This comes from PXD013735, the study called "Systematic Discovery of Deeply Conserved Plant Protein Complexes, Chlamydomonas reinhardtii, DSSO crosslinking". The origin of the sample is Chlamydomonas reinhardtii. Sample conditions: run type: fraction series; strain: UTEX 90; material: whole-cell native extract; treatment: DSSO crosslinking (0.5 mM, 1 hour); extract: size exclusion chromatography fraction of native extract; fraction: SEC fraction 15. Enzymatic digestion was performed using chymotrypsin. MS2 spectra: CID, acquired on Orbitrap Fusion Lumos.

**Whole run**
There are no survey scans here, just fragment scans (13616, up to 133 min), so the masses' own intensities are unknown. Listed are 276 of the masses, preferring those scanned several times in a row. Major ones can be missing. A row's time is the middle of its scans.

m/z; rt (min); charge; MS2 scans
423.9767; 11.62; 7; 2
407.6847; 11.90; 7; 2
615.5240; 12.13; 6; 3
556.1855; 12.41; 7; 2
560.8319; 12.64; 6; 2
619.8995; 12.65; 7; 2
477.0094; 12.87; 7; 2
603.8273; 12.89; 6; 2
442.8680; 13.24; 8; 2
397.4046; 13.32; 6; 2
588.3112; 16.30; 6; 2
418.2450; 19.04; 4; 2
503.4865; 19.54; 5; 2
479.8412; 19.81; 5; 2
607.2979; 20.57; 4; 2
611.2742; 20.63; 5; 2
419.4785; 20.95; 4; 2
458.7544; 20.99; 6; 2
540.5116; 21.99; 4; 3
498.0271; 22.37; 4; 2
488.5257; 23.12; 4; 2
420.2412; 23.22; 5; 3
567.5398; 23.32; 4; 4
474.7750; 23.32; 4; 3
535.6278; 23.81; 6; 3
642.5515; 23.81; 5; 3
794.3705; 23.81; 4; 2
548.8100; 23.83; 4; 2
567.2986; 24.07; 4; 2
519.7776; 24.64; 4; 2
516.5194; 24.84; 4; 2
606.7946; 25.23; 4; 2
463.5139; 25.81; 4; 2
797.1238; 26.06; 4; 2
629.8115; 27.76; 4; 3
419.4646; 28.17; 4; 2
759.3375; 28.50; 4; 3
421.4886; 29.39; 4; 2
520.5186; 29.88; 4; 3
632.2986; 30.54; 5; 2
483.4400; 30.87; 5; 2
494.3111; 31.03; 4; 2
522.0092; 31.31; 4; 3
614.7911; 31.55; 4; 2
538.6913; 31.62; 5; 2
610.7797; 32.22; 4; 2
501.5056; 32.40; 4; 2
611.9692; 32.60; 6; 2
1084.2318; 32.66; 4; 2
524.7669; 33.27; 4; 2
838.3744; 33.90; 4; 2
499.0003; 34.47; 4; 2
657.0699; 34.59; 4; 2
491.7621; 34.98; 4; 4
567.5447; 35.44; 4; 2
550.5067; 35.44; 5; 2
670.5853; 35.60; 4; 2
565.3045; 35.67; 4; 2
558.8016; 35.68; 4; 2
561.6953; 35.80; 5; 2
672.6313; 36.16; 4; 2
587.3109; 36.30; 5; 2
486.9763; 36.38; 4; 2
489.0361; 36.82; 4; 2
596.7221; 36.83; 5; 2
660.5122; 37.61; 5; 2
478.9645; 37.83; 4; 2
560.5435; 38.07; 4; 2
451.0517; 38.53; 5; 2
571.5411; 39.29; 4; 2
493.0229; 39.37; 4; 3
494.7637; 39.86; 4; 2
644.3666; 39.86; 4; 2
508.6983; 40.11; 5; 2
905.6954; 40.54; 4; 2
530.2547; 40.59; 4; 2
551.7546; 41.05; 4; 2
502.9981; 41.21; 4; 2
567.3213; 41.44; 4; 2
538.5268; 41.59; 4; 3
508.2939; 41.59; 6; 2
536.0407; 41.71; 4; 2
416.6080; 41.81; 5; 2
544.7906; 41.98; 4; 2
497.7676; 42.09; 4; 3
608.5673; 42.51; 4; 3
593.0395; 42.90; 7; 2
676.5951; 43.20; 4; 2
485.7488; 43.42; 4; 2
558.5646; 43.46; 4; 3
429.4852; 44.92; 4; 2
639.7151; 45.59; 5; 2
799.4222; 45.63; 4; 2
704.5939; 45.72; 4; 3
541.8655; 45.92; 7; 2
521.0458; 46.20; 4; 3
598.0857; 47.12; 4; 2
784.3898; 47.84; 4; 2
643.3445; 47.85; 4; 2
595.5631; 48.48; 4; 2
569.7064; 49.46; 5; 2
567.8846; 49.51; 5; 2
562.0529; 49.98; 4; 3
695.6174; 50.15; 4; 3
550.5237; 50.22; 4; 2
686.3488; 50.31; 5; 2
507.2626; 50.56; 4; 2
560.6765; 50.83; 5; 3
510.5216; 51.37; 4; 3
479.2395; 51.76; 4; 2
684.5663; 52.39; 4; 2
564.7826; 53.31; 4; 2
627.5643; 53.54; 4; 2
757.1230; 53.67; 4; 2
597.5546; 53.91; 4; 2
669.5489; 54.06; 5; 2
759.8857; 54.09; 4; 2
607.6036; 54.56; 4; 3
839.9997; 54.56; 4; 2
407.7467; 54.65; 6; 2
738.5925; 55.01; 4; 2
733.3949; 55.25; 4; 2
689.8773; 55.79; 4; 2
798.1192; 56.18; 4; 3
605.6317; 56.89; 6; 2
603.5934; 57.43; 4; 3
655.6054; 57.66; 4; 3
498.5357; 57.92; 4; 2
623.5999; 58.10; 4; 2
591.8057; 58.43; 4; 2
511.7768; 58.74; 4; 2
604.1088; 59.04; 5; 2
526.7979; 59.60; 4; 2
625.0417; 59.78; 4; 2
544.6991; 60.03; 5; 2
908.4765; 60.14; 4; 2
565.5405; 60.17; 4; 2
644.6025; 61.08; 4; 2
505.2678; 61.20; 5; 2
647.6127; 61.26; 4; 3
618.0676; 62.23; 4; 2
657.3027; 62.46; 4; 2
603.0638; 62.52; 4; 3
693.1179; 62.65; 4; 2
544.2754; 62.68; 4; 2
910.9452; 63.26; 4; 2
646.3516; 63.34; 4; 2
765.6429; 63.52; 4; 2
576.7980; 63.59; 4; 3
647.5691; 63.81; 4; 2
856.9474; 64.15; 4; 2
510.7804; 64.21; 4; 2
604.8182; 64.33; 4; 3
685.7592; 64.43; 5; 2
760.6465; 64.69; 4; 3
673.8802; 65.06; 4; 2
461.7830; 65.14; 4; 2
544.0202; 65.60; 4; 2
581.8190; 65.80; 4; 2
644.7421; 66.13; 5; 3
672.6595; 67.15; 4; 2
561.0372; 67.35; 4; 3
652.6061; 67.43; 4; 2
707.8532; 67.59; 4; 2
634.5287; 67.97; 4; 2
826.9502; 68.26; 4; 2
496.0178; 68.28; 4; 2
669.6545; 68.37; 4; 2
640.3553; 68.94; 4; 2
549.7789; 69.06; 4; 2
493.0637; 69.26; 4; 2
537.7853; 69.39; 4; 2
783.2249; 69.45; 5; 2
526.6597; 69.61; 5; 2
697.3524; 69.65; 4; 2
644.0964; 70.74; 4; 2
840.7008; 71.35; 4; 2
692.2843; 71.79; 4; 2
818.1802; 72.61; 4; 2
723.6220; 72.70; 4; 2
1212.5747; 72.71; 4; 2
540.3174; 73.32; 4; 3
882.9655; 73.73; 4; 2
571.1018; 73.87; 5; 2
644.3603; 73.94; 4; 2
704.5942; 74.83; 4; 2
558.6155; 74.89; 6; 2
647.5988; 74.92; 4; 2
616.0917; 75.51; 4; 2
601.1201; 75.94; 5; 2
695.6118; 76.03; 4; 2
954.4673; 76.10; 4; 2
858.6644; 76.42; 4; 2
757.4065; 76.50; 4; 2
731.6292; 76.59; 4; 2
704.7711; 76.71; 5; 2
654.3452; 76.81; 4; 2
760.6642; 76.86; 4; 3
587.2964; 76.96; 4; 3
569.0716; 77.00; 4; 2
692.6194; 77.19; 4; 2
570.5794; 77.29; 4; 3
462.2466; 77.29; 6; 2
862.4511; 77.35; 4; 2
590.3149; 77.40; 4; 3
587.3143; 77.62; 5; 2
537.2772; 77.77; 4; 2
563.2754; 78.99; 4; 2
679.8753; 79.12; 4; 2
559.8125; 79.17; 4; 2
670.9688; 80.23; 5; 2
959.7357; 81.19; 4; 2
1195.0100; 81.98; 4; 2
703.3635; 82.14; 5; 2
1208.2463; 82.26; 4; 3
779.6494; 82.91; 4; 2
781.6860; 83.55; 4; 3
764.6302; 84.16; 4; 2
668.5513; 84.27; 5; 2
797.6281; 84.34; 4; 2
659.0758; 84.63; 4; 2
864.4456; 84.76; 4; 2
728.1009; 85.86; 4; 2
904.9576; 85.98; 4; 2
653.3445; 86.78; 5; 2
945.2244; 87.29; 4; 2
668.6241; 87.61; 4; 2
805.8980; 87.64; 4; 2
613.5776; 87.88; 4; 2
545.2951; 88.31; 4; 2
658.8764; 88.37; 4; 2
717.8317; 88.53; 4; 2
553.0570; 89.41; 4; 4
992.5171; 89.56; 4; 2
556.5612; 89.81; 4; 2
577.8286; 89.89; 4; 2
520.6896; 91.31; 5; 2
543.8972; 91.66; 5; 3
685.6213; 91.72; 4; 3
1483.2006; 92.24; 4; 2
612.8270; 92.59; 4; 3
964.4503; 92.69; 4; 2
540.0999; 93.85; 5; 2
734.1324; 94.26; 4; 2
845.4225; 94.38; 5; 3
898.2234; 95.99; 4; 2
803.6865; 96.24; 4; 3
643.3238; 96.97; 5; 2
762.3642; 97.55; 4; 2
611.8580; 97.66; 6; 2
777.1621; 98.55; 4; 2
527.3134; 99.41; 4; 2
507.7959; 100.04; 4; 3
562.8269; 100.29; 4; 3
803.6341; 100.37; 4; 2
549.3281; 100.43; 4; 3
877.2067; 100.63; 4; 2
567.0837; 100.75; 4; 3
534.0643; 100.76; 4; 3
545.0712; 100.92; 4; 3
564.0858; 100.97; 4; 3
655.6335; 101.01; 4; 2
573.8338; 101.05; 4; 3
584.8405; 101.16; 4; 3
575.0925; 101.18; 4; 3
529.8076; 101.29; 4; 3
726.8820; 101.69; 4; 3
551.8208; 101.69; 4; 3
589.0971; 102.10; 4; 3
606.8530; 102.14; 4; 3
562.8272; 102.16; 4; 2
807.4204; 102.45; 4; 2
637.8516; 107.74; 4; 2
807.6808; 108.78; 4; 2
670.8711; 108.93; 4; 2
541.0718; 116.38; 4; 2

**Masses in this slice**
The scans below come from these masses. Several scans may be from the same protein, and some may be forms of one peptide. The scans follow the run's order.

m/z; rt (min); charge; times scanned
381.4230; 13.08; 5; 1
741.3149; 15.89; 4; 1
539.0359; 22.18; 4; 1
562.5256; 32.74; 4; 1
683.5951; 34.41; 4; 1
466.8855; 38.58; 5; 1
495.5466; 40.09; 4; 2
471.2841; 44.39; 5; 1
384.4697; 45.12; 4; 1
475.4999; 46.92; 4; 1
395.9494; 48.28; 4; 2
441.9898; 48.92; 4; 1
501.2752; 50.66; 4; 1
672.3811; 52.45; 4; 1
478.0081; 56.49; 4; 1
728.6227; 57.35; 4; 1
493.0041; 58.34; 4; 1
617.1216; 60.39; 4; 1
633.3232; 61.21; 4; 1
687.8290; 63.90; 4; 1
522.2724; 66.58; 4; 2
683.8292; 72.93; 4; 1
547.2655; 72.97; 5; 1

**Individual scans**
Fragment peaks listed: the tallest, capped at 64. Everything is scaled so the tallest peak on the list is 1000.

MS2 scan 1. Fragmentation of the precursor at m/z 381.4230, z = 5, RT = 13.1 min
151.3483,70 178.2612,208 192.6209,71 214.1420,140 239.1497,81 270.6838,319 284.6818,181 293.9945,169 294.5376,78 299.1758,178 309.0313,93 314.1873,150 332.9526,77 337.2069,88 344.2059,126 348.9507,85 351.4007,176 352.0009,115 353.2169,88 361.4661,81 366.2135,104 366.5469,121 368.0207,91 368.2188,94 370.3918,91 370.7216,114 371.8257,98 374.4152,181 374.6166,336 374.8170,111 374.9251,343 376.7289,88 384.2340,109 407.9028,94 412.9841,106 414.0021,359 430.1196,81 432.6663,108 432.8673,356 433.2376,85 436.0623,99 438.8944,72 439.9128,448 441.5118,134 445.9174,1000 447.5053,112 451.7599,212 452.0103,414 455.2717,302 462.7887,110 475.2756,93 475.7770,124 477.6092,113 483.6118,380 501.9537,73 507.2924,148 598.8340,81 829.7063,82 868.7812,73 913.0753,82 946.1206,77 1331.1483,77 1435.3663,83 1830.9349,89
Fragment annotation:
445.9174	y13 3+
483.6118	y14 3+
455.2717	b4
284.6818	b5 2+
507.2924	y15 3+
384.2340	b3
407.9028	y12 3+
475.2756	y9 2+
433.2376	y4
239.1497	b2-NH3
192.6209	b3 2+
Sequence: VRQAINSGKPKPPPATKN
Certainty: medium
Protein: Uncharacterized protein (CHLRE_01g028850v5, A8HQC6), if the peptide is right

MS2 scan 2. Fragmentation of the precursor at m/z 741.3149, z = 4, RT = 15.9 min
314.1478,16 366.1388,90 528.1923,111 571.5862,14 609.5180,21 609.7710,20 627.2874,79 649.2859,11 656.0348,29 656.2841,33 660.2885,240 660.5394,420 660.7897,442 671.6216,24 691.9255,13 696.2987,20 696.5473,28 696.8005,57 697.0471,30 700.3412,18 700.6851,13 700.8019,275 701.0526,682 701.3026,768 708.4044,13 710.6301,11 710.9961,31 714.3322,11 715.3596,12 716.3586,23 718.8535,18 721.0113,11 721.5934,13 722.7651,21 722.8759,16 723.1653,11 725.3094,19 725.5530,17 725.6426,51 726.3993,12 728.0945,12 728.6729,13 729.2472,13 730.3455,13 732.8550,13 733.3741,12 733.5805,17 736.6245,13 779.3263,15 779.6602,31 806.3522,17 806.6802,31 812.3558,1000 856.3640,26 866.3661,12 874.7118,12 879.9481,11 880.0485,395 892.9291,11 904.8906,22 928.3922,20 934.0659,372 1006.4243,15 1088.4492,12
Fragment annotation: none made
Sequence: none found

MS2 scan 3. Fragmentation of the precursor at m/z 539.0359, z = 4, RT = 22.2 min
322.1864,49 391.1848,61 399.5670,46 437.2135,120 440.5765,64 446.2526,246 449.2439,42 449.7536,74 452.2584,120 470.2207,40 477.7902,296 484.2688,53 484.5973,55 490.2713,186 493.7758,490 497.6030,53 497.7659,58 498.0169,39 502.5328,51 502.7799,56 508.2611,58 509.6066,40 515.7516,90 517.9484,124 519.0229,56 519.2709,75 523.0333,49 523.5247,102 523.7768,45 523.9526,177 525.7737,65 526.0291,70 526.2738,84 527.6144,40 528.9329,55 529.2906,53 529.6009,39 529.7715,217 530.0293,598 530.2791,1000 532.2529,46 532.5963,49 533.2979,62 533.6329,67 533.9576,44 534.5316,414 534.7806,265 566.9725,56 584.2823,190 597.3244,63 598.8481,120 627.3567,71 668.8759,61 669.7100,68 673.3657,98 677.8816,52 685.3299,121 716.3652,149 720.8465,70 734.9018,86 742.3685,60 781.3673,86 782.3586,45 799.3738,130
Fragment annotation:
534.5316	p-H2O 4+
534.7806	p-NH3 4+
584.2823	y4
490.2713	b14 3+
523.9526	b15 3+
799.3738	y6
685.3299	y5
437.2135	y3
452.2584	b13 3+
598.8481	b11 2+
734.9018	b14 2+
781.3673	y6-H2O
627.3567	b12 2+
391.1848	y6-H2O 2+
668.8759	b13-H2O 2+
677.8816	b13 2+
322.1864	y2
399.5670	b11 3+
470.2207	y8-H2O 2+
Sequence: RITTRKAPSGQGTNTFDRF
Certainty: fairly high
Protein: Small ribosomal subunit protein uS10 domain-containing protein (CHLRE_16g660150v5, A0A2K3CTK0)

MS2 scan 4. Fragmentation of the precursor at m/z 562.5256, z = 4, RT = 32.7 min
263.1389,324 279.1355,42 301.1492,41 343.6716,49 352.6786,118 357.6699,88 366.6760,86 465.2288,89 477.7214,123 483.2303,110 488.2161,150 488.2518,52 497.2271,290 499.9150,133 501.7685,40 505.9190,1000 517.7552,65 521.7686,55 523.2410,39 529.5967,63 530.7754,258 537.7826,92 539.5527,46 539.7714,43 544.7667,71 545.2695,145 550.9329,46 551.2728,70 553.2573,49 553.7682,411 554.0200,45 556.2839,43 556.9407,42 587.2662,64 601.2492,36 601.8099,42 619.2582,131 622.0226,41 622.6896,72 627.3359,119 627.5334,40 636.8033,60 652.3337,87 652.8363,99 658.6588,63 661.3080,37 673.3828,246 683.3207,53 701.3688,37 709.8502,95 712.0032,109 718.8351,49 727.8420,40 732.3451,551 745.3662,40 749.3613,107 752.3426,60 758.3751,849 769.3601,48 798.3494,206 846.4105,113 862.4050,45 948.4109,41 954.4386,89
Fragment annotation:
505.9190	y13 3+
758.3751	y13 2+
732.3451	b7
712.0032	y19 3+
652.8363	y11 2+ 13C
709.8502	y12 2+
537.7826	y9 2+
357.6699	b7-H2O 2+
652.3337	y11 2+
366.6760	b7 2+
587.2662	b11 2+
658.6588	y18 3+
529.5967	y14 3+
636.8033	b12 2+
488.2518	y8 2+
862.4050	y7
601.8099	y10 2+
523.2410	b10 2+
661.3080	b6
Sequence: LC[Carbamidomethyl]RSGSAPDTQVISDNVKHY
Certainty: high
Protein: proteasome endopeptidase complex (CHLRE_12g531100v5, A8IVY4)

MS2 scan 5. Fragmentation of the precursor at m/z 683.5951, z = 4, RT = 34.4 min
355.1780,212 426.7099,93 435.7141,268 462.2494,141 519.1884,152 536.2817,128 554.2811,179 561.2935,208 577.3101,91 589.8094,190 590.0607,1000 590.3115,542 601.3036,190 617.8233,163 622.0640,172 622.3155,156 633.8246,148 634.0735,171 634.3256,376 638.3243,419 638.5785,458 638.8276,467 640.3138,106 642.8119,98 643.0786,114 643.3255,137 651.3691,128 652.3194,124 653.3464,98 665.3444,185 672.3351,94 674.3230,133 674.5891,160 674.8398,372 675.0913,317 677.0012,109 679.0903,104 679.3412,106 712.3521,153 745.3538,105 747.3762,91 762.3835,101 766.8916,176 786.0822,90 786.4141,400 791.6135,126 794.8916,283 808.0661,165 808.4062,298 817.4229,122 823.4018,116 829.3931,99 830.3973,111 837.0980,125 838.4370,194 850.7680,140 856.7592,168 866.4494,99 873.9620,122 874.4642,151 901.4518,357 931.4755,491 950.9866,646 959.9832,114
Fragment annotation:
950.9866	b19-H2O 2+
931.4755	b18 2+
808.4062	b16-H2O 2+
435.7141	y8 2+
766.8916	b15 2+
808.0661	b24 3+
712.3521	y6
874.4642	b17 2+ 13C
850.7680	b25 3+
873.9620	b17 2+
817.4229	b16 2+
959.9832	b19 2+
679.3412	p-NH3 4+
679.0903	p-H2O 4+
762.3835	b23 3+
426.7099	y8-H2O 2+
Sequence: AMTRDSSSGGSIRLITLDGTGAHHKY
Certainty: fairly high
Protein: proteasome endopeptidase complex (CHLRE_12g531100v5, A8IVY4)

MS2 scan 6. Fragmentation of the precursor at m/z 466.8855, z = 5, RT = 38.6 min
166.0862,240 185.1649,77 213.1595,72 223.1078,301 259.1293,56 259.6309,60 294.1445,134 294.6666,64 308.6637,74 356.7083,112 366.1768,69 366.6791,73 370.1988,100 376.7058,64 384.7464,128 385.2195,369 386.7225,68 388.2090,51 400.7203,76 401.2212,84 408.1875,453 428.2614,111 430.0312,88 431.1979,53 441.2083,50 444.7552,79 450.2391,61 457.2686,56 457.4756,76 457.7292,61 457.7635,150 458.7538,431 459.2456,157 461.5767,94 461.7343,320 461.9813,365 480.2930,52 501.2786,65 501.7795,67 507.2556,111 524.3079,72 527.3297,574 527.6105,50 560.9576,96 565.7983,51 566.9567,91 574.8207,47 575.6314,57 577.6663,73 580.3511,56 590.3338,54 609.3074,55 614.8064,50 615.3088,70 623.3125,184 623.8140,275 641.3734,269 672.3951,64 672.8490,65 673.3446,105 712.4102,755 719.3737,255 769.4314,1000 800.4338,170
Fragment annotation:
615.3088	b5
480.2930	y4
Sequence: TLRDEGRTIAIGKVVKLPKVH
Certainty: low
Protein: Tr-type G domain-containing protein (CHLRE_06g284750v5, A0A2K3DPW5), if the peptide is right

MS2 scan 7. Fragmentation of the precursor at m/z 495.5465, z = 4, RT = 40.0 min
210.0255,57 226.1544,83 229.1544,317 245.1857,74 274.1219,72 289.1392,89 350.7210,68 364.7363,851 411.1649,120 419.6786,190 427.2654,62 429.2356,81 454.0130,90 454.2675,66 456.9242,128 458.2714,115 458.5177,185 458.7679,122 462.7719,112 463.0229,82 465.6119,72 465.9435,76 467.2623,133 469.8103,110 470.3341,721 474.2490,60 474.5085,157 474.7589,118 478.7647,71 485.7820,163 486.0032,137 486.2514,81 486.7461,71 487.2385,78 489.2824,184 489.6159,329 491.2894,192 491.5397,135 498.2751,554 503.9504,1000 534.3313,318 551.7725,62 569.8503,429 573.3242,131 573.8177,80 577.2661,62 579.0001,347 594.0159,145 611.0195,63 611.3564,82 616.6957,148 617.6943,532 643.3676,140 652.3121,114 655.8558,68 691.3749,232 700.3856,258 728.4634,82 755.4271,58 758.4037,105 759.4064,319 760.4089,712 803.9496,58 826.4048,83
Fragment annotation:
503.9504	b15 3+
470.3341	y4
617.6943	y18 3+
579.0001	b17 3+
700.3856	y6
491.2894	p-NH3 4+
616.6957	b18 3+
594.0159	y17 3+
491.5397	p-NH3 4+ 13C
456.9242	y13 3+
465.9435	b14 3+ 13C
245.1857	y2
465.6119	b14 3+
454.2675	DPKL internal
427.2654	b13 3+
755.4271	b15 2+
803.9496	b16 2+
Sequence: KAALARAAGEKVLDDPKLL
Certainty: high
Protein: Ribosomal RNA-processing protein 14/surfeit locus protein 6 C-terminal domain-containing protein (CHLRE_02g082300v5, A0A2K3E0K0)

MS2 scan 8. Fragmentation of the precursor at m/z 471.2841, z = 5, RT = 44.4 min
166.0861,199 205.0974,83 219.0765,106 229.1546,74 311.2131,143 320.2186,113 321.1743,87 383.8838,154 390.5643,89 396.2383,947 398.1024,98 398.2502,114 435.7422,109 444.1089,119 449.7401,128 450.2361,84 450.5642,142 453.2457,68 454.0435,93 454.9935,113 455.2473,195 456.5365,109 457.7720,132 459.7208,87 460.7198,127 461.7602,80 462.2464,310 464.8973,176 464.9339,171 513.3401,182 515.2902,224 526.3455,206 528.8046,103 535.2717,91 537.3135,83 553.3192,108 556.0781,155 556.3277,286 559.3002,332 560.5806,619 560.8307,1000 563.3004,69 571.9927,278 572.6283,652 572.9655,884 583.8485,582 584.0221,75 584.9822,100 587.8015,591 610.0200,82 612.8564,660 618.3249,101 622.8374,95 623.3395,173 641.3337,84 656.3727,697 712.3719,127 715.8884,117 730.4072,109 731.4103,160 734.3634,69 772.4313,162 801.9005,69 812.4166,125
Fragment annotation:
396.2383	y10 3+
583.8485	b11 2+
571.9927	y15 3+
515.2902	y13 3+
526.3455	b5
772.4313	y13 2+
311.2131	b6-H2O 2+
715.8884	y12 2+
398.2502	b4
320.2186	b6 2+
Sequence: GRAIKLGIIEDTTNRNRLAKL
Certainty: fairly high
Protein: Heat shock protein 90B (HSP90B, A0A220IUF1)

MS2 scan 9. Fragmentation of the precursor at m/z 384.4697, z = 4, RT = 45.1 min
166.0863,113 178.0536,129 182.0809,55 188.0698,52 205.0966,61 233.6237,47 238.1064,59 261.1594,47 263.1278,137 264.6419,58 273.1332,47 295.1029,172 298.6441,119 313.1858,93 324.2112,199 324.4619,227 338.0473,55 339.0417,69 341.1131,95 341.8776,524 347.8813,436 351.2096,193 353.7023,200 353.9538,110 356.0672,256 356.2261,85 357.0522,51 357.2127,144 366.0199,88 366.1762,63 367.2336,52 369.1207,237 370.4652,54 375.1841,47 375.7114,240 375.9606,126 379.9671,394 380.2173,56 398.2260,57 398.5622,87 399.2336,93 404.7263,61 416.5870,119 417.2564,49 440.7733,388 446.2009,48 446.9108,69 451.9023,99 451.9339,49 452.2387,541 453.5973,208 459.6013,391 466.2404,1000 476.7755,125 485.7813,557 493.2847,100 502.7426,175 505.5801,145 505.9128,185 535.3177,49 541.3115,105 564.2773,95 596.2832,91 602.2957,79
Fragment annotation:
466.2404	y3
485.7813	b9 2+
379.9671	p-H2O 4+
459.6013	y11 3+
357.2127	b10 3+
476.7755	b9-H2O 2+
416.5870	y10 3+
493.2847	y12 3+
380.2173	p-NH3 4+
182.0809	y1
535.3177	b10 2+
451.9339	b12 3+
233.6237	y3 2+
Sequence: GTEAKLKELVQRY
Certainty: fairly high
Protein: Heat shock protein 90B (HSP90B, A0A220IUF1)

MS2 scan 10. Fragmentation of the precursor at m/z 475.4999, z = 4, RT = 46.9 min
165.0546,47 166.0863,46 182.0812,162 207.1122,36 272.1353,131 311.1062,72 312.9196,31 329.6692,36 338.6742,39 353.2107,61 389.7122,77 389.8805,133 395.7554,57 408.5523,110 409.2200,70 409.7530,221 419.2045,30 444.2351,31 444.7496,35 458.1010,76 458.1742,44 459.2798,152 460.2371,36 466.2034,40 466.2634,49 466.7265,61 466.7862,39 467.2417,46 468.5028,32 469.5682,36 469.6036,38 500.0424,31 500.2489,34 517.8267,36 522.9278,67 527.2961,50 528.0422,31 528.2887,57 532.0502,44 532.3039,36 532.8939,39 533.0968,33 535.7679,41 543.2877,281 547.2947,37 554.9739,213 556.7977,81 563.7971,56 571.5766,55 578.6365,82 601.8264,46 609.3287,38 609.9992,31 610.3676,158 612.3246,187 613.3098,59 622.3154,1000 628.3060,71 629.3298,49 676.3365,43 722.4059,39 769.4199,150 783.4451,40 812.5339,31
Fragment annotation:
543.2877	y14 3+
612.3246	y11 2+
272.1353	b2
408.5523	y11 3+
578.6365	b15 3+
563.7971	y10 2+
527.2961	y4-NH3
166.0863	y1
676.3365	b5
535.7679	b9 2+
338.6742	b5 2+
547.2947	b4
329.6692	b5-H2O 2+
500.2489	b8 2+
419.2045	b3
Sequence: RDFKEPPEAVADKIHF
Certainty: high
Protein: CCR4-NOT transcription complex subunit 1 (CHLRE_14g632950v5, A0A2K3CYY3)

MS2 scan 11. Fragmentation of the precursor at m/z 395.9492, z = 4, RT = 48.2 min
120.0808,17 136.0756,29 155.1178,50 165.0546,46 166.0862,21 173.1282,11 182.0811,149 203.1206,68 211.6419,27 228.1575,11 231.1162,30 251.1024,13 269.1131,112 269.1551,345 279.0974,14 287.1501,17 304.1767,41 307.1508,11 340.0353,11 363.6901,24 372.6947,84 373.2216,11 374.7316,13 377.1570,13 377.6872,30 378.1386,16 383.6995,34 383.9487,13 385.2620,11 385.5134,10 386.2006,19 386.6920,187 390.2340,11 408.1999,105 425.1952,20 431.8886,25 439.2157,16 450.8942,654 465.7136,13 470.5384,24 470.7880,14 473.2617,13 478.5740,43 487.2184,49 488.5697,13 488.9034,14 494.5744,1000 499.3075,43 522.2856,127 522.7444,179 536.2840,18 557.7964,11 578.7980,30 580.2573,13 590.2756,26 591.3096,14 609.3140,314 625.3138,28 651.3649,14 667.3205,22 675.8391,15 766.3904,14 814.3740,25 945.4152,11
Fragment annotation:
494.5744	y12 3+
450.8942	y11 3+
269.1551	y4 2+
522.7444	b9 2+
408.1999	y6 2+
203.1206	a2
383.6995	b7 2+
578.7980	y9 2+
231.1162	b2
136.0756	Y immonium
211.6419	y3 2+
431.8886	y10 3+
667.3205	y11-NH3 2+
166.0862	y1
425.1952	b4
386.2006	y9 3+
120.0808	F immonium
675.8391	y11 2+
651.3649	b6
766.3904	b7
279.0974	DY internal
465.7136	y7 2+
251.1024	DY-CO internal
580.2573	b10 2+
Sequence: VMGHLLDYDDKKF
Certainty: high
Protein: Heat shock protein 90B (HSP90B, A0A220IUF1)

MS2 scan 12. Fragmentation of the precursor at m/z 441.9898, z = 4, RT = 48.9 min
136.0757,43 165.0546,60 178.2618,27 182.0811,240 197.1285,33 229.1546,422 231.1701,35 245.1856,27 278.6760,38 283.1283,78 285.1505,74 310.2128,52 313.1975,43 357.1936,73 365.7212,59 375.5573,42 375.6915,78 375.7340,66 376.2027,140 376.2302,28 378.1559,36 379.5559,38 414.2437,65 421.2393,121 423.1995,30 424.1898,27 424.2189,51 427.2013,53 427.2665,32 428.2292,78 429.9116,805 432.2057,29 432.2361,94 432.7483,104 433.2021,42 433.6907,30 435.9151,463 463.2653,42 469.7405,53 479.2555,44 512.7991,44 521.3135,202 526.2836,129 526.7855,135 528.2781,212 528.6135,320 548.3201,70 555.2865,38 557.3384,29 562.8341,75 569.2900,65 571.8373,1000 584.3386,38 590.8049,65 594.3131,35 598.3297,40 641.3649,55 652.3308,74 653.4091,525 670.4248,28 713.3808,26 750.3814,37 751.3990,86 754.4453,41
Fragment annotation:
526.7855	y9 2+ 13C
526.2836	y9 2+
357.1936	b6 2+
590.8049	y10 2+
469.7405	y8 2+
479.2555	b8 2+
584.3386	b5
197.1285	y3 2+
713.3808	b6
Sequence: KVENIEIMGDNKVKF at M+1
Certainty: low
Protein: DNA topoisomerase I (CHLRE_03g178600v5, A0A2K3DXL6), if the peptide is right

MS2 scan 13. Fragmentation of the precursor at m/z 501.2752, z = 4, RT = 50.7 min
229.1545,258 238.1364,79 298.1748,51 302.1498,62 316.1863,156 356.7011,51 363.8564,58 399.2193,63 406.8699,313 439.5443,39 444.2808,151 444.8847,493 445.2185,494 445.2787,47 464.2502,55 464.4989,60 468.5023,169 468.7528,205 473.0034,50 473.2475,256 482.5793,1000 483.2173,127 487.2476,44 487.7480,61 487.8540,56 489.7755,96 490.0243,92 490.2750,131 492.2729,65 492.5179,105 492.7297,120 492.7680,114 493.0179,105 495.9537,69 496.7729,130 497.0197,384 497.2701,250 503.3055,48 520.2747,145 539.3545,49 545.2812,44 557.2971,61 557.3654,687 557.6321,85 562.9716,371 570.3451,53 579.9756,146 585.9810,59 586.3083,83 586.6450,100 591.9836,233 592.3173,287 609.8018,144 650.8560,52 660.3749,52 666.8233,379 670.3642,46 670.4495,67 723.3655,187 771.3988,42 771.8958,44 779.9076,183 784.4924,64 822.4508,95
Fragment annotation:
482.5793	b12 3+
557.3654	y5
445.2185	b11 3+ 13C
444.8847	b11 3+
497.0197	p-NH3 4+
666.8233	b11 2+
562.9716	b14 3+
406.8699	b10 3+
592.3173	b15 3+ 13C
229.1545	y2
497.2701	p-NH3 4+ 13C
591.9836	b15 3+
723.3655	b12 2+
779.9076	b13 2+
316.1863	y3
444.2808	y4
520.2747	b13 3+
609.8018	b10 2+
496.7729	p-H2O 4+
238.1364	b6 3+
670.4495	y6
784.4924	y7
363.8564	b9 3+
356.7011	b6 2+
298.1748	y3-H2O
539.3545	y5-H2O
545.2812	b9 2+
771.8958	b13-NH3 2+ 13C
771.3988	b13-NH3 2+
Sequence: RGARRDETFENIIKSPL
Certainty: high
Protein: Phototropin (PHOT, Q8LPD9)

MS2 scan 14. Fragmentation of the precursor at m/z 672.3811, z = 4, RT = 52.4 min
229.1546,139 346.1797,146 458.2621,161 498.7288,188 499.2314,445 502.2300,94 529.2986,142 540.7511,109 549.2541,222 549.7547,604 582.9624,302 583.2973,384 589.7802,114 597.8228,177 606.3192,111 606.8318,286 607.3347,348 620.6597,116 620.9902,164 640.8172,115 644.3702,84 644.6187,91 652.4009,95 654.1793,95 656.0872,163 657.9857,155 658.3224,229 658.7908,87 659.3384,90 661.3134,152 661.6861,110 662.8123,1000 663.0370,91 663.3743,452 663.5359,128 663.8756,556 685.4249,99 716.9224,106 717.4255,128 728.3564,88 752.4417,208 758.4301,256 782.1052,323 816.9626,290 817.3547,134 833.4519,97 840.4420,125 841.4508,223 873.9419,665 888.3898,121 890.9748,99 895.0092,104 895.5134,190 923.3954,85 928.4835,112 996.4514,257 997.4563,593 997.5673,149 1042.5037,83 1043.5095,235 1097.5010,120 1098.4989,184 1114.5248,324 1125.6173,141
Fragment annotation:
782.1052	y22 3+
816.9626	y14 2+
758.4301	y21 3+
752.4417	y13 2+
895.5134	y16 2+ 13C
717.4255	y12 2+ 13C
840.4420	b17 2+
716.9224	y12 2+
895.0092	y16 2+
652.4009	y11 2+
Sequence: [Acetyl]-ATKAGVEKAGVEAEAPQVHRIRITL
Certainty: low
Runners-up: ATK[Acetyl]AGVEKAGVEAEAPQVHRIRITL (very low); ATKAGVEK[Acetyl]AGVEAEAPQVHRIRITL (very low)
The peaks do not settle the modification site.
Protein: Small ribosomal subunit protein uS10 domain-containing protein (CHLRE_16g660150v5, A0A2K3CTK0)

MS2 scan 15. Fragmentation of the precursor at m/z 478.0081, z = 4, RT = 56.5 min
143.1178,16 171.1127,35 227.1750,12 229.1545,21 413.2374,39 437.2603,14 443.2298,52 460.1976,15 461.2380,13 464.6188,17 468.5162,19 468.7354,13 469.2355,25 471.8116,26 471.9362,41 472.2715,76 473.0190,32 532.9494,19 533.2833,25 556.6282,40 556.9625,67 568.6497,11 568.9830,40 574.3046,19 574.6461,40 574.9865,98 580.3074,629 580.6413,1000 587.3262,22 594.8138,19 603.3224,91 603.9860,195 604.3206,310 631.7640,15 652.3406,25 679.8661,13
Fragment annotation:
580.6413	y17 3+ 13C
580.3074	y17 3+
604.3206	y18 3+ 13C
603.9860	y18 3+
556.9625	y16 3+ 13C
556.6282	y16 3+
171.1127	b2
533.2833	b6-H2O
594.8138	y11 2+
532.9494	y15 3+
143.1178	a2
437.2603	y8 2+
461.2380	b10 2+
679.8661	y13 2+
Sequence: VAAATHGLAEDAERIGSKL
Certainty: fairly high
Protein: Coatomer subunit alpha (CHLRE_13g565850v5, A0A2K3CZA0)

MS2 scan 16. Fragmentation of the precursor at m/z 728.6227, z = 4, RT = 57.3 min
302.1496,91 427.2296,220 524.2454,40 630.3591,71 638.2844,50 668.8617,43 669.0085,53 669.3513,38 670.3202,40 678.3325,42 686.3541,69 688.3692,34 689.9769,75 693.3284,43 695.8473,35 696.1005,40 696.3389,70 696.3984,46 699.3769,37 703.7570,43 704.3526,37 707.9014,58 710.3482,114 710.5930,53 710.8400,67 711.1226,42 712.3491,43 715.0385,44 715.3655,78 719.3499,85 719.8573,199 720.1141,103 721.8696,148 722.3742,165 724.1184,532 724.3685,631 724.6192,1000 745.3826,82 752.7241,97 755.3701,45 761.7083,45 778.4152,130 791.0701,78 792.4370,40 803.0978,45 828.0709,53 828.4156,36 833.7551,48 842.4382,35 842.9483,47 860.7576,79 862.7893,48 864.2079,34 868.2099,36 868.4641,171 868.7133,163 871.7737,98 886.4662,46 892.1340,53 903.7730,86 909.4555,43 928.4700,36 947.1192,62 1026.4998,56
Fragment annotation:
724.6192	p-NH3 4+ 13C
724.3685	p-NH3 4+
724.1184	p-H2O 4+
427.2296	QLAN internal
722.3742	y13 2+ 13C
721.8696	y13 2+
778.4152	y14 2+
871.7737	y23 3+
752.7241	y20 3+
745.3826	y7
860.7576	b23 3+
791.0701	y21 3+
630.3591	y6
686.3541	y12 2+
638.2844	b6-H2O
833.7551	y22 3+
715.0385	y19 3+
909.4555	y24 3+
670.3202	b12-NH3 2+
524.2454	b5-NH3
928.4700	y25 3+
842.4382	y15 2+
Sequence: QGINQDISRESQLANREQVDAARAEL
Certainty: high
Protein: NAD(P)-binding domain-containing protein (CHLRE_06g269050v5, A0A2K3DN68)

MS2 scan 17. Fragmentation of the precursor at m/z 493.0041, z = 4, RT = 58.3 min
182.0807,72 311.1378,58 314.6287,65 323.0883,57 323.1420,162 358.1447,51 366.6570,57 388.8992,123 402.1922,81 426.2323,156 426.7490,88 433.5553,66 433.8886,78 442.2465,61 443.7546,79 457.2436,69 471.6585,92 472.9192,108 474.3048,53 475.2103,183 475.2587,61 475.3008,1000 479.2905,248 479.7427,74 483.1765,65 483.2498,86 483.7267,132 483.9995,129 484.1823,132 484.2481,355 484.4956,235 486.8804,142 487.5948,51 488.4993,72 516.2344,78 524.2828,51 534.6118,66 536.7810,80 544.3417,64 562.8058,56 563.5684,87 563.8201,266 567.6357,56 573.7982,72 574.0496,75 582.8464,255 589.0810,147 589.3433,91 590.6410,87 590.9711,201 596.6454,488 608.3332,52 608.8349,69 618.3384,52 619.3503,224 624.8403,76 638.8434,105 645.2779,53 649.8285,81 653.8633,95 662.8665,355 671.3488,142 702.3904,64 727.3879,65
Fragment annotation:
596.6454	b15 3+
662.8665	y11 2+
619.3503	y10 2+
323.1420	b5 2+
671.3488	y5
653.8633	y11-H2O 2+
402.1922	b3
649.8285	b11 2+
536.7810	b9 2+
433.8886	b11 3+ 13C
516.2344	b4
182.0807	y1
488.4993	p-H2O 4+
433.5553	b11 3+
534.6118	b13 3+
727.3879	y12 2+
314.6287	b5-NH3 2+
442.2465	y11 3+
366.6570	b6 2+
567.6357	b14 3+
562.8058	y9 2+
645.2779	b5
524.2828	y4
358.1447	b6-NH3 2+
Sequence: RNMNESLKVPEFRVSY
Certainty: high
Protein: Dihydrolipoamide acetyltransferase component of pyruvate dehydrogenase complex (CHLRE_03g158900v5, A0A2K3DW88)

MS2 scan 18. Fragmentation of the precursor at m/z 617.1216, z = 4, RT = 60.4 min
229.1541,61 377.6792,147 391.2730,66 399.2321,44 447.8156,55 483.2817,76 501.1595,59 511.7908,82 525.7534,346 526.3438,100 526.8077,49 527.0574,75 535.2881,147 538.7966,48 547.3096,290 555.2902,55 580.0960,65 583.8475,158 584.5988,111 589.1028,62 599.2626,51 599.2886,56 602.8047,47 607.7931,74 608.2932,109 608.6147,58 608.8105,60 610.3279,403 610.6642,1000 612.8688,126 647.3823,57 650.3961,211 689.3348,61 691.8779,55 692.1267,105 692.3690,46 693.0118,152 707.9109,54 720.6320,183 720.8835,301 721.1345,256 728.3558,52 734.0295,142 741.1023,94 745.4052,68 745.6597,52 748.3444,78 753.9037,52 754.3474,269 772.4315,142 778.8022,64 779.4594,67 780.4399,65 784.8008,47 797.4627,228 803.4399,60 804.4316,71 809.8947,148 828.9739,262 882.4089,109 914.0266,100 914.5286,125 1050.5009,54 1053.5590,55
Against scan 8, the neutral mass is about 113.07 Da heavier. Recurring here: scan 8's b5 and b11 2+. Shifted by that mass, divided by the ion's charge: that scan's y12 2+ to 772.4315 (y13 2+ here), y13 2+ to 828.9739 (y14 2+ here).
Fragment annotation:
828.9739	y14 2+
650.3961	y11 2+
583.8475	b11 2+
772.4315	y13 2+
612.8688	p-NH3 4+
914.5286	y16 2+ 13C
914.0266	y16 2+
526.3438	b5
741.1023	b20 3+
778.8022	b21 3+
647.3823	y17 3+
707.9109	y12 2+
Sequence: GRAIKLGIIEDTTNRNRLAKLL
Certainty: fairly high
Protein: Heat shock protein 90B (HSP90B, A0A220IUF1)

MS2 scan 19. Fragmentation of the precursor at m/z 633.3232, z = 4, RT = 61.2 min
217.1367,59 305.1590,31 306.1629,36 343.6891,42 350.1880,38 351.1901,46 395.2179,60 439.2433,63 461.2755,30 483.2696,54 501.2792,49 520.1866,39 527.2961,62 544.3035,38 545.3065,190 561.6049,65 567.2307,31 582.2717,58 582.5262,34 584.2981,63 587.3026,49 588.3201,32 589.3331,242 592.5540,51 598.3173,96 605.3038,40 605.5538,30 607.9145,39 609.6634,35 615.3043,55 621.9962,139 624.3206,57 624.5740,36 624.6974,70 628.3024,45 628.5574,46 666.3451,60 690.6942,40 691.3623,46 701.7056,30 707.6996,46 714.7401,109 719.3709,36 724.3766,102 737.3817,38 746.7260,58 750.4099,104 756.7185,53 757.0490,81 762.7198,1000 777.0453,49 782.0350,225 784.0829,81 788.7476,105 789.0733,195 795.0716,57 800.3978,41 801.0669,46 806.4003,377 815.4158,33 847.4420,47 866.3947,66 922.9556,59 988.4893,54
Fragment annotation:
762.7198	y20 3+
806.4003	y21 3+
789.0733	b21 3+
724.3766	y19 3+
922.9556	b16 2+
217.1367	a2
587.3026	y5
343.6891	y6 2+
690.6942	y18 3+
609.6634	y16 3+
815.4158	y7
Sequence: IMDTNEEERVKGITVEVGRAHF
Certainty: fairly high
Protein: Tr-type G domain-containing protein (CHLRE_06g284750v5, A0A2K3DPW5)

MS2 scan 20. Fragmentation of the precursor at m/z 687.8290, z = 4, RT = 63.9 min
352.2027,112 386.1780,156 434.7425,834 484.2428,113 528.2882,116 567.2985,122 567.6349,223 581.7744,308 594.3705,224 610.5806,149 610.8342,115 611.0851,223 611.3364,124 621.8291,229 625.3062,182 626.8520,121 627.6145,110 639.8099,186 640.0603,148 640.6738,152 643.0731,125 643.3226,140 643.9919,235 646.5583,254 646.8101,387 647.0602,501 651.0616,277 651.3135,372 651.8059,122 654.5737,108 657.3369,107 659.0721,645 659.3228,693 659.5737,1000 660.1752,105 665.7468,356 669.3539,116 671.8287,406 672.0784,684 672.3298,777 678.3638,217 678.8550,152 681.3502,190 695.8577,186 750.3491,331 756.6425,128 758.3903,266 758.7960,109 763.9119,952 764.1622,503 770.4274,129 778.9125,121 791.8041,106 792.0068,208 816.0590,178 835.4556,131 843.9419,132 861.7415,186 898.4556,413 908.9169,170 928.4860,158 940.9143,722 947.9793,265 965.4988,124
Fragment annotation:
659.5737	y22 4+ 13C2
434.7425	y8 2+
672.3298	p-CH4SO 4+ 13C2
940.9143	b15 2+
659.3228	y22 4+ 13C
672.0784	p-CH4SO 4+ 13C
659.0721	y22 4+
671.8287	p-CH4SO 4+
750.3491	b12 2+
861.7415	b22 3+
625.3062	y11 2+
816.0590	b21 3+
965.4988	y9-H2O
627.6145	b15 3+
Sequence: DYRM[Oxidation]GTLIDRFDEHDGPVRGVHF
Certainty: low
Protein: Coatomer subunit alpha (CHLRE_13g565850v5, A0A2K3CZA0), if the peptide is right

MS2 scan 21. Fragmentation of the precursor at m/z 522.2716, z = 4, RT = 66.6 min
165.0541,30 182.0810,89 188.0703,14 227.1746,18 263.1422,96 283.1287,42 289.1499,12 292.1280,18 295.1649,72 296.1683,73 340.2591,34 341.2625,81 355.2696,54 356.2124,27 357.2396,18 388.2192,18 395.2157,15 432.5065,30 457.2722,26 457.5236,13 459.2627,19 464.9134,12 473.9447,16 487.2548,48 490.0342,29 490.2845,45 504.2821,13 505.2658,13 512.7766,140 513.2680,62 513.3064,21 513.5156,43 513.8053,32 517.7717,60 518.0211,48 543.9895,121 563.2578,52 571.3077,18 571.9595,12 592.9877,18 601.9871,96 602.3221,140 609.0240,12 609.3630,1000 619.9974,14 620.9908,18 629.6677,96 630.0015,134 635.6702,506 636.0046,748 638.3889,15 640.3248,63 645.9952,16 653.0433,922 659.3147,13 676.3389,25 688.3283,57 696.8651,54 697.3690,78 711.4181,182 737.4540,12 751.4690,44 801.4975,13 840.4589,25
Fragment annotation: none made
Sequence: no confident match

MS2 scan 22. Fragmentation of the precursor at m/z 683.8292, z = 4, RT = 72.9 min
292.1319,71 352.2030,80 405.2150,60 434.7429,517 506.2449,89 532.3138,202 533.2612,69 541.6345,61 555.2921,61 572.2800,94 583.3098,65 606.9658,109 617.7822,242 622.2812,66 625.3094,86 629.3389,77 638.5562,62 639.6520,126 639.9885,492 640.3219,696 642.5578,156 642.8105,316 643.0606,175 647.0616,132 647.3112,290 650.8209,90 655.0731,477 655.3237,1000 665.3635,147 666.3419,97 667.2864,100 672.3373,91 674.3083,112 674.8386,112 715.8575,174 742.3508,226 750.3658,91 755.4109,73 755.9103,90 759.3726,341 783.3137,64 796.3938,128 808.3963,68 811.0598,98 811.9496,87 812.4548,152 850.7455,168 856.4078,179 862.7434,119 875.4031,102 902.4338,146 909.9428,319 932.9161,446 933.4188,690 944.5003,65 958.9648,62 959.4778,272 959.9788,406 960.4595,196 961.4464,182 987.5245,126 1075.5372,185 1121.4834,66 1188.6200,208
Fragment annotation:
655.3237	y22 4+ 13C
933.4188	b15 2+ 13C
434.7429	y8 2+
655.0731	y22 4+
932.9161	b15 2+
742.3508	b12 2+
1075.5372	y19-NH3 2+
961.4464	b16 2+
856.4078	b22 3+
674.3083	y12-NH3 2+
875.4031	b14 2+
625.3094	y11 2+
533.2612	b9 2+
622.2812	b15 3+
Sequence: DYRMGTLIDRFDEHDGPVRGVHF
Certainty: fairly high
Protein: Coatomer subunit alpha (CHLRE_13g565850v5, A0A2K3CZA0)

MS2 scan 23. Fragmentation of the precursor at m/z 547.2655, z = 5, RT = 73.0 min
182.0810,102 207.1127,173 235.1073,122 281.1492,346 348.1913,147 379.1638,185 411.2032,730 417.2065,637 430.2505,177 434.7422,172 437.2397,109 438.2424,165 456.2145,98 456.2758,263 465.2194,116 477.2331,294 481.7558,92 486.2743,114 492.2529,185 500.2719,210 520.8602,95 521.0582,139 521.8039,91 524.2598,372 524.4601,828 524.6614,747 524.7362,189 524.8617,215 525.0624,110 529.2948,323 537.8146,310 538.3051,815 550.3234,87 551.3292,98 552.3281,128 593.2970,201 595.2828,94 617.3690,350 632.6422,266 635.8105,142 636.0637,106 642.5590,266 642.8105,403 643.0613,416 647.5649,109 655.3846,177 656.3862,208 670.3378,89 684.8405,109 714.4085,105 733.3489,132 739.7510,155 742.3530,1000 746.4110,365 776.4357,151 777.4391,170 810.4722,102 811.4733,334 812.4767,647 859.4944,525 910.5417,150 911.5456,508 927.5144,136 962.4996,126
Fragment annotation:
742.3530	b12 2+
524.4601	y22 5+ 13C
524.6614	y22 5+ 13C2
417.2065	y11 3+
524.2598	y22 5+
632.6422	y16 3+
524.8617	y22 5+ 13C3
524.7362	b9-NH3 2+
492.2529	y9 2+
434.7422	y8 2+
733.3489	b12-H2O 2+
684.8405	b11 2+
714.4085	y6
670.3378	y17 3+
Sequence: DYRMGTLIDRFDEHDGPVRGVHF
Certainty: fairly high
Protein: Coatomer subunit alpha (CHLRE_13g565850v5, A0A2K3CZA0)

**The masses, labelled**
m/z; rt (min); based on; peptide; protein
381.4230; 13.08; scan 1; VRQAINSGKPKPPPATKN (uncertain); Uncharacterized protein (A8HQC6), if the peptide is right
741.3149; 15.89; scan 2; unknown; -
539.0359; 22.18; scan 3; RITTRKAPSGQGTNTFDRF; Small ribosomal subunit protein uS10 domain-containing protein (A0A2K3CTK0)
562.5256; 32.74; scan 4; LC[Carbamidomethyl]RSGSAPDTQVISDNVKHY; proteasome endopeptidase complex (A8IVY4)
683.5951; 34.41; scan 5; AMTRDSSSGGSIRLITLDGTGAHHKY; proteasome endopeptidase complex (A8IVY4)
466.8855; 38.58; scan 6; TLRDEGRTIAIGKVVKLPKVH (uncertain); Tr-type G domain-containing protein (A0A2K3DPW5), if the peptide is right
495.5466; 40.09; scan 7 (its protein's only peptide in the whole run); KAALARAAGEKVLDDPKLL; Ribosomal RNA-processing protein 14/surfeit locus protein 6 C-terminal domain-containing protein (A0A2K3E0K0) (rests on one peptide)
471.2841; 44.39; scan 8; GRAIKLGIIEDTTNRNRLAKL; HSP90B
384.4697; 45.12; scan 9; GTEAKLKELVQRY; HSP90B
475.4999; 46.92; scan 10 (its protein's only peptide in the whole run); RDFKEPPEAVADKIHF; CCR4-NOT transcription complex subunit 1 (A0A2K3CYY3) (rests on one peptide)
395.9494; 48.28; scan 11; VMGHLLDYDDKKF; HSP90B
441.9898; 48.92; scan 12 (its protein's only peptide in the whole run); KVENIEIMGDNKVKF at M+1 (uncertain); DNA topoisomerase I (A0A2K3DXL6), if the peptide is right (rests on one peptide)
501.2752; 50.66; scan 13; RGARRDETFENIIKSPL; PHOT
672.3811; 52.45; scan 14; [Acetyl]-ATKAGVEKAGVEAEAPQVHRIRITL (site uncertain); Small ribosomal subunit protein uS10 domain-containing protein (A0A2K3CTK0)
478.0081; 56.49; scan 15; VAAATHGLAEDAERIGSKL; Coatomer subunit alpha (A0A2K3CZA0)
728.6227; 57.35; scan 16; QGINQDISRESQLANREQVDAARAEL; NAD(P)-binding domain-containing protein (A0A2K3DN68)
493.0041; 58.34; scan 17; RNMNESLKVPEFRVSY; Dihydrolipoamide acetyltransferase component of pyruvate dehydrogenase complex (A0A2K3DW88)
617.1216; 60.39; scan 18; GRAIKLGIIEDTTNRNRLAKLL; HSP90B
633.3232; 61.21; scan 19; IMDTNEEERVKGITVEVGRAHF; Tr-type G domain-containing protein (A0A2K3DPW5)
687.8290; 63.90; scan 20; DYRM[Oxidation]GTLIDRFDEHDGPVRGVHF (uncertain); Coatomer subunit alpha (A0A2K3CZA0), if the peptide is right
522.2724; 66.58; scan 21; unknown; -
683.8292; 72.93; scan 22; DYRMGTLIDRFDEHDGPVRGVHF; Coatomer subunit alpha (A0A2K3CZA0)
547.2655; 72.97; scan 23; DYRMGTLIDRFDEHDGPVRGVHF; Coatomer subunit alpha (A0A2K3CZA0)

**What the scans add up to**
- Scans 3 and 14: 2 peptides of Small ribosomal subunit protein uS10 domain-containing protein (CHLRE_16g660150v5, A0A2K3CTK0). These scans cover residues 2-26 and 64-82 of its 121 residues.
- Scans 4 and 5: 2 peptides of proteasome endopeptidase complex (CHLRE_12g531100v5, A8IVY4). These scans cover residues 60-79 and 180-205 of its 241 residues.
- Scans 8, 9, 11 and 18: 4 peptides of Heat shock protein 90B (HSP90B, A0A220IUF1). These scans cover residues 253-265, 514-535 and 601-613 of its 819 residues.
- Scans 15, 22 and 23: 2 peptides of Coatomer subunit alpha (CHLRE_13g565850v5, A0A2K3CZA0). These scans cover residues 37-59 and 763-781 of its 1245 residues. Scan 20 may belong here too.